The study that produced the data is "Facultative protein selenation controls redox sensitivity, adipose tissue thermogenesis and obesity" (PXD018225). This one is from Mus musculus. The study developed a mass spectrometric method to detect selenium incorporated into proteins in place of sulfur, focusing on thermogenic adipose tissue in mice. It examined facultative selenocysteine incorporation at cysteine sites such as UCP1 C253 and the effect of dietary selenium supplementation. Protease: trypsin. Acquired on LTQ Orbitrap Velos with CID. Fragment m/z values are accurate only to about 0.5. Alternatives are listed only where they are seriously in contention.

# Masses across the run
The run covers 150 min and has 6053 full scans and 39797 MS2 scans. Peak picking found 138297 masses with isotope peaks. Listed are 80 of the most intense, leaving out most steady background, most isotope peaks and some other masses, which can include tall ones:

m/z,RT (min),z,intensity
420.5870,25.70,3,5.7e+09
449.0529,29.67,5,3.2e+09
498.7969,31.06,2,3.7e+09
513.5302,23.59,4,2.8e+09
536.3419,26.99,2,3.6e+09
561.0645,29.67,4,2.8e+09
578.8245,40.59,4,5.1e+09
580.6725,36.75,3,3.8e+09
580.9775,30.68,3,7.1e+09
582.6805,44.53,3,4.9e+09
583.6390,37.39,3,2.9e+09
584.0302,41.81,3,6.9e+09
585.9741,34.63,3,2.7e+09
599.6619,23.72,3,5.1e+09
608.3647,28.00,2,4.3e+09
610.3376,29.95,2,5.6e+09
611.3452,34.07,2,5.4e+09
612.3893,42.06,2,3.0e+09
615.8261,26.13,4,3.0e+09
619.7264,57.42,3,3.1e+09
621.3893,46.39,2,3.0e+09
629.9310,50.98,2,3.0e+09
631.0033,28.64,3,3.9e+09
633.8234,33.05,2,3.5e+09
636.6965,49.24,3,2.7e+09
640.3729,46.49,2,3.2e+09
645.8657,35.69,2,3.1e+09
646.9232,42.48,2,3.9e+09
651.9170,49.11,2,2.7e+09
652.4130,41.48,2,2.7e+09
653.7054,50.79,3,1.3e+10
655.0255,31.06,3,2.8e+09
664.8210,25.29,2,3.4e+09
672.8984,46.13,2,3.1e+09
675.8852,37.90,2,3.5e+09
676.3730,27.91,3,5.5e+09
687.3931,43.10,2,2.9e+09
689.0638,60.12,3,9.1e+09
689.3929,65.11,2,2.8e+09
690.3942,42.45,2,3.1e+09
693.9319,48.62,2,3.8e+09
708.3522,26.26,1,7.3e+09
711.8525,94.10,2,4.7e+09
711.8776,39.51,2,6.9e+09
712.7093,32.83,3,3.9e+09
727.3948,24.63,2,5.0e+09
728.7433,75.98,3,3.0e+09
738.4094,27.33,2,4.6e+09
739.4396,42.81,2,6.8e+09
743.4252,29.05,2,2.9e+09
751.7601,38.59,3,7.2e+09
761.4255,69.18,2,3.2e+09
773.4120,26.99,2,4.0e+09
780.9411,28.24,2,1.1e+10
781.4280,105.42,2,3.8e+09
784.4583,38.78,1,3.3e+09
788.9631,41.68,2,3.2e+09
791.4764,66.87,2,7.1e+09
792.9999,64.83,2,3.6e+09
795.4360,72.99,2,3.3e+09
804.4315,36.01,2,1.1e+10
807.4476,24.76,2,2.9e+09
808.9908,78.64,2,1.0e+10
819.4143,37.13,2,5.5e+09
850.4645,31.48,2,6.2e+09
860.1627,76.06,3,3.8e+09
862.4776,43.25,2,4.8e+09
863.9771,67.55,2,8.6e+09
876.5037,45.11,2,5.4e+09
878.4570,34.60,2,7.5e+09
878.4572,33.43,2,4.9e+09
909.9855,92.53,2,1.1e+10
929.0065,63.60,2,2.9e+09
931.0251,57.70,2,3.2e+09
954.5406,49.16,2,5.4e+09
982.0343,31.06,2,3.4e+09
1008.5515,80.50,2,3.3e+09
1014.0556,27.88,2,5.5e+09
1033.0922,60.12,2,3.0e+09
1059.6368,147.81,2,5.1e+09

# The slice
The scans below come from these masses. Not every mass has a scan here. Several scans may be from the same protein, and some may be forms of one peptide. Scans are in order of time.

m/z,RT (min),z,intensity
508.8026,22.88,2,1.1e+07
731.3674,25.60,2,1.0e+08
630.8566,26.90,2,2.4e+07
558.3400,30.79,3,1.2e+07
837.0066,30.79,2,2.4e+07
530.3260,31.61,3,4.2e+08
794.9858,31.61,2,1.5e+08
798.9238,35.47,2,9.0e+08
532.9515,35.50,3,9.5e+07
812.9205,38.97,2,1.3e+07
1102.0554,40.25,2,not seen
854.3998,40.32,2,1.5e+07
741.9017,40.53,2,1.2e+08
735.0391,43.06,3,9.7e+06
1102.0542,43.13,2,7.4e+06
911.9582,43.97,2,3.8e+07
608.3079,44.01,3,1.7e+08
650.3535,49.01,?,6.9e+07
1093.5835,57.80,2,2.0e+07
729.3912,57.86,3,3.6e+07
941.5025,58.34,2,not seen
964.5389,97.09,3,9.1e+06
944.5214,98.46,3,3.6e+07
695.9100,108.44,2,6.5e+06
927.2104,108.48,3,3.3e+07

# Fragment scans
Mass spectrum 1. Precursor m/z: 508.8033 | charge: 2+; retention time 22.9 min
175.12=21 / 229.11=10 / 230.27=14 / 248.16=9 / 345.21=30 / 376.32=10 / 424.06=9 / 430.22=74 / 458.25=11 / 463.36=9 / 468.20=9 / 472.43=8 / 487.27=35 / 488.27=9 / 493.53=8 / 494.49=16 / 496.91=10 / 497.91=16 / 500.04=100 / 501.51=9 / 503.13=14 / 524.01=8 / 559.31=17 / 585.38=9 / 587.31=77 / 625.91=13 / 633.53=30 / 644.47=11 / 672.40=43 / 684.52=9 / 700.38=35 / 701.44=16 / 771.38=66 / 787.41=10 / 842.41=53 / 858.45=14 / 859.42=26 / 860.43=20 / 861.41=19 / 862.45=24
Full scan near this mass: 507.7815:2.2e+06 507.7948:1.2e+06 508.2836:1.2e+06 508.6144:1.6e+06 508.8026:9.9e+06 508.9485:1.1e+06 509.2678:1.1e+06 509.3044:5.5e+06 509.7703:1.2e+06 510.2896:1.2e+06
Assignment: [+229.1629]-DLELAAR (near certain)
Protein: Trafficking kinesin-binding protein 1 (Trak1, Q6PD31)
Identified fragments: {"175.12": "y1", "229.11": "y2-NH3", "345.21": "b1", "430.22": "y4", "458.25": "b2", "500.04": "precursor-H2O(2+)", "559.31": "y5 or a3", "587.31": "b3", "672.40": "y6", "700.38": "b4", "701.44": "b4 iso1", "771.38": "b5", "842.41": "b6"}

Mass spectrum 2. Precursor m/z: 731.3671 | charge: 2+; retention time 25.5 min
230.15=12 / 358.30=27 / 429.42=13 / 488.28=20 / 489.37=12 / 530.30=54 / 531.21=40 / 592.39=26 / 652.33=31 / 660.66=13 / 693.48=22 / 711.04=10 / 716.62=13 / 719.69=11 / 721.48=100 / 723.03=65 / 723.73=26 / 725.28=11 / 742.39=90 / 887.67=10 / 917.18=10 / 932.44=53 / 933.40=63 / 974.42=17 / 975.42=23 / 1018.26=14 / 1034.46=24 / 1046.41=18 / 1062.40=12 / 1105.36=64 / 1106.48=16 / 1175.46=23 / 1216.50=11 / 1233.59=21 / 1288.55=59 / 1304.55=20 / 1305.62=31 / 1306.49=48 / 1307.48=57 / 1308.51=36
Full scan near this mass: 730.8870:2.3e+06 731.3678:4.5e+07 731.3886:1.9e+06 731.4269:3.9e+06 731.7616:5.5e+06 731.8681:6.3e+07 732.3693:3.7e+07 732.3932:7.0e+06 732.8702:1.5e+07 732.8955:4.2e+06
Assignment: [+229.1629]-QGDSC[+125.0477]ESIIR (toss-up)
Protein: Leucine--tRNA ligase, cytoplasmic (Lars1, Q8BMJ2), if the peptide is right
Identified fragments: {"358.30": "b1", "488.28": "y4", "530.30": "b3", "932.44": "y7", "974.42": "b6"}

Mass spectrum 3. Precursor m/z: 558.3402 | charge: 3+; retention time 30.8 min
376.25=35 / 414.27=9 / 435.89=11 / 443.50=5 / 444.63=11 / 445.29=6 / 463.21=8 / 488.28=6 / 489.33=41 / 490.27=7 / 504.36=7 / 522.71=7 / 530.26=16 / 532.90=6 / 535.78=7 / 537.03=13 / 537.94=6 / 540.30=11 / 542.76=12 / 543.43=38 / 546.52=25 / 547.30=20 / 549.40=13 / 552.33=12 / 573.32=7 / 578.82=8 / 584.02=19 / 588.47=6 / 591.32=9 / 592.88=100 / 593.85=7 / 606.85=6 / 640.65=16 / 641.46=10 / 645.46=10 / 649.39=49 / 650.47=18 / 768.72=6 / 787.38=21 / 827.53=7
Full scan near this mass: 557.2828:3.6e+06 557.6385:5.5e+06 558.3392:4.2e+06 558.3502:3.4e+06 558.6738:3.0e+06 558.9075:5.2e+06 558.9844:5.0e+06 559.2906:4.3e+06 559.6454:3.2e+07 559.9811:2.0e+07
Assignment: [+229.1629]-SPGSVAVSNGVIK[+229.1629] (near certain)
Protein: SEC23-interacting protein (Sec23ip, Q6NZC7)
Identified fragments: {"376.25": "y1", "414.27": "b2 or b7(2+)", "489.33": "y2", "490.27": "y2 iso1", "530.26": "a4", "540.30": "b4-H2O", "543.43": "b10(2+)", "552.33": "precursor-H2O(3+)", "584.02": "b11-H2O(2+)", "588.47": "y3", "592.88": "b11(2+)", "645.46": "y4", "649.39": "b12(2+)", "827.53": "b7"}

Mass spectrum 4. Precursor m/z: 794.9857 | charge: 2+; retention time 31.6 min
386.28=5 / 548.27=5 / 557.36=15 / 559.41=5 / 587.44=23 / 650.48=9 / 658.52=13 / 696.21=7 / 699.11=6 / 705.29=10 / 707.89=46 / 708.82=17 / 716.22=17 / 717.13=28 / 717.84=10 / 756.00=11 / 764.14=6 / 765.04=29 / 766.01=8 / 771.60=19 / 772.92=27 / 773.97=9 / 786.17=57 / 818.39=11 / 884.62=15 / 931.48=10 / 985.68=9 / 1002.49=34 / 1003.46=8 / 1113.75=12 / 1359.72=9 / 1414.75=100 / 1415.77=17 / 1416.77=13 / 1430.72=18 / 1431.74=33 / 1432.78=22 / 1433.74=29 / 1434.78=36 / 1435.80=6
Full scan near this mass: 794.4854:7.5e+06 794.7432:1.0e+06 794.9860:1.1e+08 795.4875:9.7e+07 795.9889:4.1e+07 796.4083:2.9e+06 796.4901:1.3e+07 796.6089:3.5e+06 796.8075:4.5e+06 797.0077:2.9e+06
Assignment: [+229.1629]-K[+229.1629]AILTQWDR (near certain)
Protein: Flavin-containing monooxygenase 1 (Fmo1, P50285)
Identified fragments: {"557.36": "b6(2+)", "559.41": "a1", "587.44": "b1", "650.48": "b7(2+)", "658.52": "b2", "699.11": "b8-H2O(2+)", "705.29": "y5", "707.89": "b8(2+)", "771.60": "b3", "786.17": "precursor-H2O(2+)", "818.39": "y6", "884.62": "b4", "931.48": "y7", "985.68": "b5", "1002.49": "y8", "1003.46": "y8 iso1", "1113.75": "b6", "1414.75": "b8", "1415.77": "b8 iso1"}

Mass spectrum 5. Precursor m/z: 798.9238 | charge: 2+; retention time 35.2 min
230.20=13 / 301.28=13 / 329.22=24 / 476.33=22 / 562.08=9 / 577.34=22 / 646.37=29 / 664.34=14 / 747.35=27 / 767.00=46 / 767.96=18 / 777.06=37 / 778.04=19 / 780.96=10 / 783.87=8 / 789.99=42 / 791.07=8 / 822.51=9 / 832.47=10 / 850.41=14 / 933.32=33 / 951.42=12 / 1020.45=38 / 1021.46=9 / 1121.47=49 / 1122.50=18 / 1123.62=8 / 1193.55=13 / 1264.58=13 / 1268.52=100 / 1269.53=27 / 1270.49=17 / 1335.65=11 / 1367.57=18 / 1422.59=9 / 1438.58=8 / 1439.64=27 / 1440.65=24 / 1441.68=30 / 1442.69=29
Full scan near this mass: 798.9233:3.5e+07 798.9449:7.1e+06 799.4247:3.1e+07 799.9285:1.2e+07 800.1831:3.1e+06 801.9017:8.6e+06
Assignment: [+229.1629]-VFTSWTGGGAAASR (near certain)
Protein: Protease 1 (P15636, Achromobacter lyticus), a common contaminant
Identified fragments: {"301.28": "a1", "329.22": "b1", "476.33": "b2", "577.34": "b3", "646.37": "b4-H2O or y8", "664.34": "b4", "747.35": "y9", "789.99": "precursor-H2O(2+)", "822.51": "a5", "832.47": "b5-H2O", "850.41": "b5", "933.32": "y10", "951.42": "b6", "1020.45": "y11", "1021.46": "y11 iso1", "1121.47": "y12", "1193.55": "b10", "1264.58": "b11", "1268.52": "y13", "1269.53": "y13 iso1", "1335.65": "b12", "1422.59": "b13"}

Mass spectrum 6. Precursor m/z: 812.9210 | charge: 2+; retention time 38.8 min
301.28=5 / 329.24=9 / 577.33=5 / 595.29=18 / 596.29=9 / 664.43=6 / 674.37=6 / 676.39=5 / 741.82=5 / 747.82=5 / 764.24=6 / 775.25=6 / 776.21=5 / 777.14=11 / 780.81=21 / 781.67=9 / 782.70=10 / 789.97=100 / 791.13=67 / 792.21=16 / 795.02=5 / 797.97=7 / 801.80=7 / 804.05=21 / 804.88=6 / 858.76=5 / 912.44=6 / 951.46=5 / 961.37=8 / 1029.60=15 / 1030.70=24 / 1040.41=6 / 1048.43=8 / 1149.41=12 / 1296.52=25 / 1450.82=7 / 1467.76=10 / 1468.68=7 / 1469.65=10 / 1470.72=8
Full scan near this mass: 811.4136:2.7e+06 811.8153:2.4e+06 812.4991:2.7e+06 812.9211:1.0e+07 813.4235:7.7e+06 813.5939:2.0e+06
Against scan 5, the neutral mass is about 27.99 Da heavier. Recurring here: scan 5's b1, b3, b4 and b6. Moved by the same mass: that scan's b13 to 1450.82, y9 to 775.25, y10 to 961.37, y11 to 1048.43, y12 to 1149.41.
Assignment: [+229.1629]-VFTSWTGGGAAAS[+27.9949]R (likely)
Protein: Protease 1 (P15636, Achromobacter lyticus), a common contaminant, if the peptide is right
Identified fragments: {"301.28": "a1", "329.24": "b1", "577.33": "b3", "664.43": "b4", "674.37": "y8", "775.25": "y9", "804.05": "precursor-H2O(2+)", "951.46": "b6", "961.37": "y10", "1048.43": "y11", "1149.41": "y12", "1296.52": "y13", "1450.82": "b13"}

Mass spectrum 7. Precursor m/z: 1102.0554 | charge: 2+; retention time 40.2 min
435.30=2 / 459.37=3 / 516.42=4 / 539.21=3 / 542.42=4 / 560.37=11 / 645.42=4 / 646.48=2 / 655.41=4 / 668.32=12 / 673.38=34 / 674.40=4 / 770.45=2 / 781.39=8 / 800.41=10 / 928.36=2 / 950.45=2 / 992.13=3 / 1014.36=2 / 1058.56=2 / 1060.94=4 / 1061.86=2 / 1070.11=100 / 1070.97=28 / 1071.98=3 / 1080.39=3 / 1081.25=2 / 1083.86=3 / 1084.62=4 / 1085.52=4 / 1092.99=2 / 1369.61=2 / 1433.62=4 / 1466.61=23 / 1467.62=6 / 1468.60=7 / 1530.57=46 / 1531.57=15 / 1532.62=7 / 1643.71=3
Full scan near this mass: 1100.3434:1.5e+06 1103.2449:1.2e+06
Assignment: [+229.1629]-GATTLPPPSVM[+15.9949]MEEVNER (toss-up); else [+229.1629]-GATTLPPPSVMM[+15.9949]EEVNER (toss-up)
These differ only in where the modification sits.
Protein: Flavin-containing monooxygenase 1 (Fmo1, P50285)
Identified fragments (top candidate): {"459.37": "b3", "542.42": "b4-H2O", "560.37": "b4", "645.42": "a5", "655.41": "b5-H2O", "673.38": "b5", "674.40": "b5 iso1", "770.45": "b6", "1092.99": "precursor-H2O(2+)", "1433.62": "y12", "1530.57": "y13", "1531.57": "y13 iso1", "1643.71": "y14"}

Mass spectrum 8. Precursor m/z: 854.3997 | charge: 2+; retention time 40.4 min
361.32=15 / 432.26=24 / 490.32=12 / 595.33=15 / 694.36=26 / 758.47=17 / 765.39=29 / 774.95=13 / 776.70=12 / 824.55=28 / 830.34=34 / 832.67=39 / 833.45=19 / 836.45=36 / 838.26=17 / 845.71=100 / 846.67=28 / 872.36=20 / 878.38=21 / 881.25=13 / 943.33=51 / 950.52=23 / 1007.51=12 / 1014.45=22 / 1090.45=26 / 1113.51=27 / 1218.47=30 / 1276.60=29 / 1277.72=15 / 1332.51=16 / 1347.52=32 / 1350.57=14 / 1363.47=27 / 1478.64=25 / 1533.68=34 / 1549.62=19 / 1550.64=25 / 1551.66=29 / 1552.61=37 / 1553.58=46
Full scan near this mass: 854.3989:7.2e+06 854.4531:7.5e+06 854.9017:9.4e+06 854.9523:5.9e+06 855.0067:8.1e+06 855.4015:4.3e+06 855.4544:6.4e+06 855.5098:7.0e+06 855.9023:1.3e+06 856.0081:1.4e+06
Assignment: [+229.1629]-DC[+125.0477]QELFQEGER (near certain)
Protein: Angiopoietin-related protein 4 (Angptl4, Q9Z1P8)
Identified fragments: {"361.32": "y3", "490.32": "y4", "765.39": "y6", "830.34": "b4", "845.71": "precursor-H2O(2+)", "878.38": "y7", "943.33": "b5", "1007.51": "y8", "1090.45": "b6", "1218.47": "b7", "1347.52": "b8", "1363.47": "y10", "1533.68": "b10"}

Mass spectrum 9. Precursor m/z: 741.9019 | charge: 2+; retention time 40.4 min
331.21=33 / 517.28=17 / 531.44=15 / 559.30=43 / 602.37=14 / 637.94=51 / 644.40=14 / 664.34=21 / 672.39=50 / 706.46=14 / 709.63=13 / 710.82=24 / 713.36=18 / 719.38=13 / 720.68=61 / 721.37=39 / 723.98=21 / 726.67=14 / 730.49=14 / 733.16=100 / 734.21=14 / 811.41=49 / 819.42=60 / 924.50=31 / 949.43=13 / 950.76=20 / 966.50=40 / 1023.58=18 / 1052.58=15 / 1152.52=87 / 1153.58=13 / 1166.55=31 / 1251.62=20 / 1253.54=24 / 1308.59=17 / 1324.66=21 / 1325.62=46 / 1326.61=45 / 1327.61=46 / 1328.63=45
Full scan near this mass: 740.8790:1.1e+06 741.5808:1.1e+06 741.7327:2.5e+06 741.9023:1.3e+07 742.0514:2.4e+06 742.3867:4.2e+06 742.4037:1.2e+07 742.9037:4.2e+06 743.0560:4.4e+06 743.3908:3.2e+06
Assignment: [+229.1629]-SNQIFFGEVGR (near certain)
Protein: Mitoguardin 2 (Miga2, Q8BK03)
Identified fragments: {"331.21": "y3", "517.28": "y5", "531.44": "a3", "559.30": "b3", "644.40": "a4", "664.34": "y6", "672.39": "b4", "733.16": "precursor-H2O(2+)", "811.41": "y7", "819.42": "b5", "924.50": "y8", "949.43": "b6-NH3", "966.50": "b6", "1023.58": "b7", "1052.58": "y9", "1152.52": "b8", "1153.58": "b8 iso1", "1166.55": "y10", "1251.62": "b9", "1308.59": "b10"}

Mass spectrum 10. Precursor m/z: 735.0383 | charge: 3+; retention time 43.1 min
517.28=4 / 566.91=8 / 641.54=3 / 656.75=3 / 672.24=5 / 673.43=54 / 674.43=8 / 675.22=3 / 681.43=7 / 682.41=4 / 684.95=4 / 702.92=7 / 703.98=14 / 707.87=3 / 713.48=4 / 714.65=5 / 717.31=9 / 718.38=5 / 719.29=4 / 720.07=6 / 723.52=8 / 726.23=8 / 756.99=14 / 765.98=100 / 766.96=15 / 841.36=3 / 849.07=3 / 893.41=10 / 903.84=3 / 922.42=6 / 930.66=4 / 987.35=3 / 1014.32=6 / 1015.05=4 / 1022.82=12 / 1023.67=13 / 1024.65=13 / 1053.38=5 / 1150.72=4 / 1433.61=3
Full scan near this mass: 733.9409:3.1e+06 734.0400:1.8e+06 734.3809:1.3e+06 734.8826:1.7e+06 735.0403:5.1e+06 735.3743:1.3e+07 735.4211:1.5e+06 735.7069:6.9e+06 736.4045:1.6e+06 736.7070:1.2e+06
Assignment: [+229.1629]-GATTLPPPSVMM[+15.9949]EEVNER (very likely)
Protein: Flavin-containing monooxygenase 1 (Fmo1, P50285)
Identified fragments: {"517.28": "y4", "566.91": "b10-H2O(2+)", "641.54": "b11(2+)", "673.43": "b5", "674.43": "b5 iso1", "717.31": "y12(2+)", "756.99": "y13-H2O(2+)", "765.98": "y13(2+)", "893.41": "b15(2+)", "922.42": "y7", "1015.05": "b17(2+)", "1053.38": "y8", "1150.72": "b10", "1433.61": "y12"}

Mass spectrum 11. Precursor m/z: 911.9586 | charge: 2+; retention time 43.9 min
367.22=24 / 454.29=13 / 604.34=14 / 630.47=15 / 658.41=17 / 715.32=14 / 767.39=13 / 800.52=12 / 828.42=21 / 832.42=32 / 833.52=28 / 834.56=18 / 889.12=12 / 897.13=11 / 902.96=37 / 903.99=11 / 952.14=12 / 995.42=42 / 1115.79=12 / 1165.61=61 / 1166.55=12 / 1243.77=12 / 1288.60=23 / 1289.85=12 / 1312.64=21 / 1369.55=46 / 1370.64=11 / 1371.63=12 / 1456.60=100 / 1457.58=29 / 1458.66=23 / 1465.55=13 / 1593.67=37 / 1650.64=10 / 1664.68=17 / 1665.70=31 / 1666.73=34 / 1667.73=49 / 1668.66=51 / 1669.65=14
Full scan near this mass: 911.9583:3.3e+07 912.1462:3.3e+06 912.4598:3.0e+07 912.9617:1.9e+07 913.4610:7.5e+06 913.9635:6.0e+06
Assignment: [+229.1629]-HSGFGLC[+125.0477]YC[+125.0477]K[+229.1629] (near certain)
Protein: Flavin-containing monooxygenase 1 (Fmo1, P50285)
Identified fragments: {"367.22": "b1", "454.29": "b2", "604.34": "y2", "630.47": "a4", "658.41": "b4", "715.32": "b5", "767.39": "y3", "828.42": "b6", "902.96": "precursor-H2O(2+)", "995.42": "y4", "1165.61": "y6", "1166.55": "y6 iso1", "1312.64": "y7", "1369.55": "y8", "1370.64": "y8 iso1", "1456.60": "y9", "1457.58": "y9 iso1"}

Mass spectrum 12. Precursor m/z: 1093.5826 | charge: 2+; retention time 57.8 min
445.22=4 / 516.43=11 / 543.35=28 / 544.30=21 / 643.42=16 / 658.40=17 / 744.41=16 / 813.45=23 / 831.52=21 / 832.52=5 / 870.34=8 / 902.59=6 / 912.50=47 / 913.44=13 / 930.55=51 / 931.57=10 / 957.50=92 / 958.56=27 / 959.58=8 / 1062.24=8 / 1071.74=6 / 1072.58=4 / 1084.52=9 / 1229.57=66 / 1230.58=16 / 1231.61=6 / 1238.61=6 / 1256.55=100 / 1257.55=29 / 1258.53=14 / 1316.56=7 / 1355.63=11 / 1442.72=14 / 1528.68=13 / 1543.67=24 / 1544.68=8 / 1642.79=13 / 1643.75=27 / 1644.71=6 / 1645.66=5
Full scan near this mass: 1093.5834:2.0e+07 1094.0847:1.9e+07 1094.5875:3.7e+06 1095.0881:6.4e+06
Assignment: [+229.1629]-GTGVVTSVPSDSPDDLAALR (near certain)
Protein: Leucine--tRNA ligase, cytoplasmic (Lars1, Q8BMJ2)
Identified fragments: {"445.22": "b3", "516.43": "a4", "543.35": "y5", "544.30": "b4", "643.42": "b5", "658.40": "y6", "744.41": "b6", "813.45": "b7-H2O", "831.52": "b7", "832.52": "b7 iso1", "870.34": "y8", "902.59": "a8", "912.50": "b8-H2O", "913.44": "b8-H2O iso1", "930.55": "b8", "931.57": "b8 iso1", "957.50": "y9", "958.56": "y9 iso1", "1084.52": "precursor-H2O(2+)", "1229.57": "b11", "1230.58": "b11 iso1", "1238.61": "y12-H2O", "1256.55": "y12", "1257.55": "y12 iso1", "1316.56": "b12", "1355.63": "y13", "1442.72": "y14", "1528.68": "b14", "1543.67": "y15", "1544.68": "y15 iso1", "1642.79": "y16", "1643.75": "b15", "1644.71": "b15 iso1"}

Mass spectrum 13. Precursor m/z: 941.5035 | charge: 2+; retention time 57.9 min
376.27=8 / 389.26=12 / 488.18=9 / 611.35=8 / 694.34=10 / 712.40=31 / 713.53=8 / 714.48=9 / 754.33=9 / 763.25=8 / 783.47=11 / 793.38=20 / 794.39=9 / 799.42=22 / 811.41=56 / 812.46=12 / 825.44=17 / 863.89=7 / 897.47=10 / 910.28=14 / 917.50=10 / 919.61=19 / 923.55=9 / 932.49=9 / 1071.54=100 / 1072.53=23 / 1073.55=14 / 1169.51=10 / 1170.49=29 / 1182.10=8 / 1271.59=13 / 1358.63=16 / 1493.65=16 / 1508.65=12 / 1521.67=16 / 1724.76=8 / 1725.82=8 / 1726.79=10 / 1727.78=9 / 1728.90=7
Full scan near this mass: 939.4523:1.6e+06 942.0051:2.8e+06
Assignment: [+229.1629]-MYSTVPQASALDLTR (near certain)
Protein: Importin-13 (Ipo13, Q8K0C1)
Identified fragments: {"389.26": "y3", "488.18": "y9(2+)", "611.35": "b3", "694.34": "b4-H2O", "712.40": "b4", "713.53": "b4 iso1", "783.47": "a5", "793.38": "b5-H2O", "794.39": "b5-H2O iso1", "811.41": "b5", "812.46": "b5 iso1", "932.49": "precursor-H2O(2+)", "1071.54": "y10", "1072.53": "y10 iso1", "1170.49": "y11", "1271.59": "y12", "1358.63": "y13", "1493.65": "b12", "1521.67": "y14"}

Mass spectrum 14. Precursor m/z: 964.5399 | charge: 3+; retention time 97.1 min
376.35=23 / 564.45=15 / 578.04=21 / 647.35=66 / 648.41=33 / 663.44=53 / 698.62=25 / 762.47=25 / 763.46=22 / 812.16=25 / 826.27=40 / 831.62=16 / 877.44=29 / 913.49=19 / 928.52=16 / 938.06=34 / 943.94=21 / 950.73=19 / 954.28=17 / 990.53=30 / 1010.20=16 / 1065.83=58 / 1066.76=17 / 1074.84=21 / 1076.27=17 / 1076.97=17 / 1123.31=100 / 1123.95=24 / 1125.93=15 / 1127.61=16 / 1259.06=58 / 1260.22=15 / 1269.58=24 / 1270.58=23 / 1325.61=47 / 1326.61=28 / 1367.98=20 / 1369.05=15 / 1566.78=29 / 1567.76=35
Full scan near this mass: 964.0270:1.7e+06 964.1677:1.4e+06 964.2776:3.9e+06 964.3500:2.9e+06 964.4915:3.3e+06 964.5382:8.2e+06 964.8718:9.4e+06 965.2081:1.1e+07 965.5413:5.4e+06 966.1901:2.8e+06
Assignment: [+229.1629]-IQNLQSQIDLLAPTHLDN[+0.9840]GVDK[+229.1629] (near certain)
Protein: Angiopoietin-related protein 4 (Angptl4, Q9Z1P8)
Identified fragments: {"376.35": "y1", "564.45": "y8(2+)", "578.04": "b8(2+)", "647.35": "y4", "648.41": "y4 iso1", "663.44": "y10(2+)", "698.62": "b4 or y11(2+)", "762.47": "y5", "812.16": "y13(2+)", "826.27": "b5", "877.44": "y6", "913.49": "b6", "990.53": "y7", "1065.83": "b17(2+)", "1123.31": "b18(2+)", "1127.61": "y8", "1259.06": "b21(2+)", "1269.58": "b9", "1270.58": "b9 iso1", "1325.61": "y10", "1326.61": "y10 iso1", "1566.78": "b12", "1567.76": "b12 iso1"}

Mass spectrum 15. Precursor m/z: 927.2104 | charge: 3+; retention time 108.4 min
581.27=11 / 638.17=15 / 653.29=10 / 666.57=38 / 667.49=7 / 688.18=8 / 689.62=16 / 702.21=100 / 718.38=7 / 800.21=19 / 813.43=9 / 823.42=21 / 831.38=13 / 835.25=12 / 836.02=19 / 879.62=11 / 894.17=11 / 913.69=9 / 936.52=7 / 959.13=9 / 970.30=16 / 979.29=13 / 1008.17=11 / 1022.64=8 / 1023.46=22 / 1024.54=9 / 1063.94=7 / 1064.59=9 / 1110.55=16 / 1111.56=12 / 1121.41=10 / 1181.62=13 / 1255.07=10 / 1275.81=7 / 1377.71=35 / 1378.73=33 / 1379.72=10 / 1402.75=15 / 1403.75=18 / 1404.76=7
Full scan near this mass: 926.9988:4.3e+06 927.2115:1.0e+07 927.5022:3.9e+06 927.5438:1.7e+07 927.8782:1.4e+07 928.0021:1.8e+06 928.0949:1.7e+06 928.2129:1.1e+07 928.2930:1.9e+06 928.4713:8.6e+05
Assignment: [+229.1629]-RSEILLGYLGAPVASSIGLNGPLPR (near certain)
Protein: Mitoguardin 2 (Miga2, Q8BK03)
Identified fragments: {"581.27": "b8(2+)", "638.17": "b9(2+)", "653.29": "y6", "666.57": "b10(2+)", "689.62": "y14(2+)", "702.21": "b11(2+)", "800.21": "b13(2+)", "823.42": "y8", "936.52": "y9", "979.29": "b17(2+)", "1023.46": "y10", "1024.54": "y10 iso1", "1064.59": "b19(2+)", "1110.55": "y11", "1111.56": "y11 iso1", "1121.41": "b20(2+)", "1181.62": "y12", "1255.07": "b23(2+)", "1377.71": "y14", "1378.73": "y14 iso1", "1402.75": "b11"}

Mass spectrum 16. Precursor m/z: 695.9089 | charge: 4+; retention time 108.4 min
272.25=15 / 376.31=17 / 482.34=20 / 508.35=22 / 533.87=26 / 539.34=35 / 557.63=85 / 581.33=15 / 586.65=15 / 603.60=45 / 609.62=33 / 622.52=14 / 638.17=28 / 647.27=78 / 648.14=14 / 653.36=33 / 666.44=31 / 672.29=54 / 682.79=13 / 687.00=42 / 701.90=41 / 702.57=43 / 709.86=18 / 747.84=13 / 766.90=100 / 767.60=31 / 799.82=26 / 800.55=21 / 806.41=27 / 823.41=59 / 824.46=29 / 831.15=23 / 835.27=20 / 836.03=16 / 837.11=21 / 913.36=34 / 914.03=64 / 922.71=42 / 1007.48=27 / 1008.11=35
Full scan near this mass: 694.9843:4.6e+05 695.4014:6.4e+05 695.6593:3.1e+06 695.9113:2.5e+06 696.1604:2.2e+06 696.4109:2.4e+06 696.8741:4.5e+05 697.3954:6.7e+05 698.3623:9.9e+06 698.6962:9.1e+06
Assignment: [+229.1629]-RSEILLGYLGAPVASSIGLNGPLPR as its M+1 isotope (near certain)
Protein: Mitoguardin 2 (Miga2, Q8BK03)
Identified fragments: {"272.25": "y2", "482.34": "y4", "539.34": "y5", "581.33": "b8(2+)", "638.17": "b9(2+)", "653.36": "y6", "666.44": "b10(2+)", "701.90": "b11(2+)", "799.82": "b13(2+)", "806.41": "y8-NH3", "823.41": "y8", "824.46": "y8 iso1", "922.71": "b16(2+)", "1007.48": "b18(2+)"}

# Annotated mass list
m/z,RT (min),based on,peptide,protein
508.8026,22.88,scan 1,[+229.1629]-DLELAAR,Trak1
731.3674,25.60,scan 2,[+229.1629]-QGDSC[+125.0477]ESIIR (only a guess),"Lars1, if the peptide is right"
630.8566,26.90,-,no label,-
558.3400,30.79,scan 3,[+229.1629]-SPGSVAVSNGVIK[+229.1629],Sec23ip
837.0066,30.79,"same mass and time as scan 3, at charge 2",[+229.1629]-SPGSVAVSNGVIK[+229.1629],Sec23ip
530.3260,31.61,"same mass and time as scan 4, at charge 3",[+229.1629]-K[+229.1629]AILTQWDR,Fmo1
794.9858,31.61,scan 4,[+229.1629]-K[+229.1629]AILTQWDR,Fmo1
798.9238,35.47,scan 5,[+229.1629]-VFTSWTGGGAAASR,"Protease 1 (P15636) of Achromobacter lyticus, a contaminant"
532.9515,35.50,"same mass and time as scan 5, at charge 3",[+229.1629]-VFTSWTGGGAAASR,"Protease 1 (P15636) of Achromobacter lyticus, a contaminant"
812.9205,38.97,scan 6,[+229.1629]-VFTSWTGGGAAAS[+27.9949]R (uncertain),"Protease 1 (P15636) of Achromobacter lyticus, a contaminant, if the peptide is right"
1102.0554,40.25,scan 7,[+229.1629]-GATTLPPPSVM[+15.9949]MEEVNER (site uncertain),Fmo1
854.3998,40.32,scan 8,[+229.1629]-DC[+125.0477]QELFQEGER,Angptl4
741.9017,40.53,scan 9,[+229.1629]-SNQIFFGEVGR,Miga2
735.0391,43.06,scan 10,[+229.1629]-GATTLPPPSVMM[+15.9949]EEVNER,Fmo1
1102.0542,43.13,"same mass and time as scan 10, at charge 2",[+229.1629]-GATTLPPPSVMM[+15.9949]EEVNER,Fmo1
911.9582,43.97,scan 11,[+229.1629]-HSGFGLC[+125.0477]YC[+125.0477]K[+229.1629],Fmo1
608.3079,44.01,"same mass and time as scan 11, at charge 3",[+229.1629]-HSGFGLC[+125.0477]YC[+125.0477]K[+229.1629],Fmo1
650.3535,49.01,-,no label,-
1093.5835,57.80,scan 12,[+229.1629]-GTGVVTSVPSDSPDDLAALR,Lars1
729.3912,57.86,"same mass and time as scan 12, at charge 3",[+229.1629]-GTGVVTSVPSDSPDDLAALR,Lars1
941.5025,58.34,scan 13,[+229.1629]-MYSTVPQASALDLTR,Ipo13
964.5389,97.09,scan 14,[+229.1629]-IQNLQSQIDLLAPTHLDN[+0.9840]GVDK[+229.1629],Angptl4
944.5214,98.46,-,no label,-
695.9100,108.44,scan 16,[+229.1629]-RSEILLGYLGAPVASSIGLNGPLPR as its M+1 isotope,Miga2
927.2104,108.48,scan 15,[+229.1629]-RSEILLGYLGAPVASSIGLNGPLPR,Miga2

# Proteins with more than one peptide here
- Scans 4, 7, 10 and 11: 3 peptides of Flavin-containing monooxygenase 1 (Fmo1, P50285). These scans cover residues 395-412, 417-426 and 486-494 of its 532 residues.
- Scans 8 and 14: 2 peptides of Angiopoietin-related protein 4 (Angptl4, Q9Z1P8). These scans cover residues 141-162 and 191-201 of its 410 residues.
- Scans 9, 15 and 16: 2 peptides of Mitoguardin 2 (Miga2, Q8BK03). These scans cover residues 368-378 and 560-584 of its 593 residues.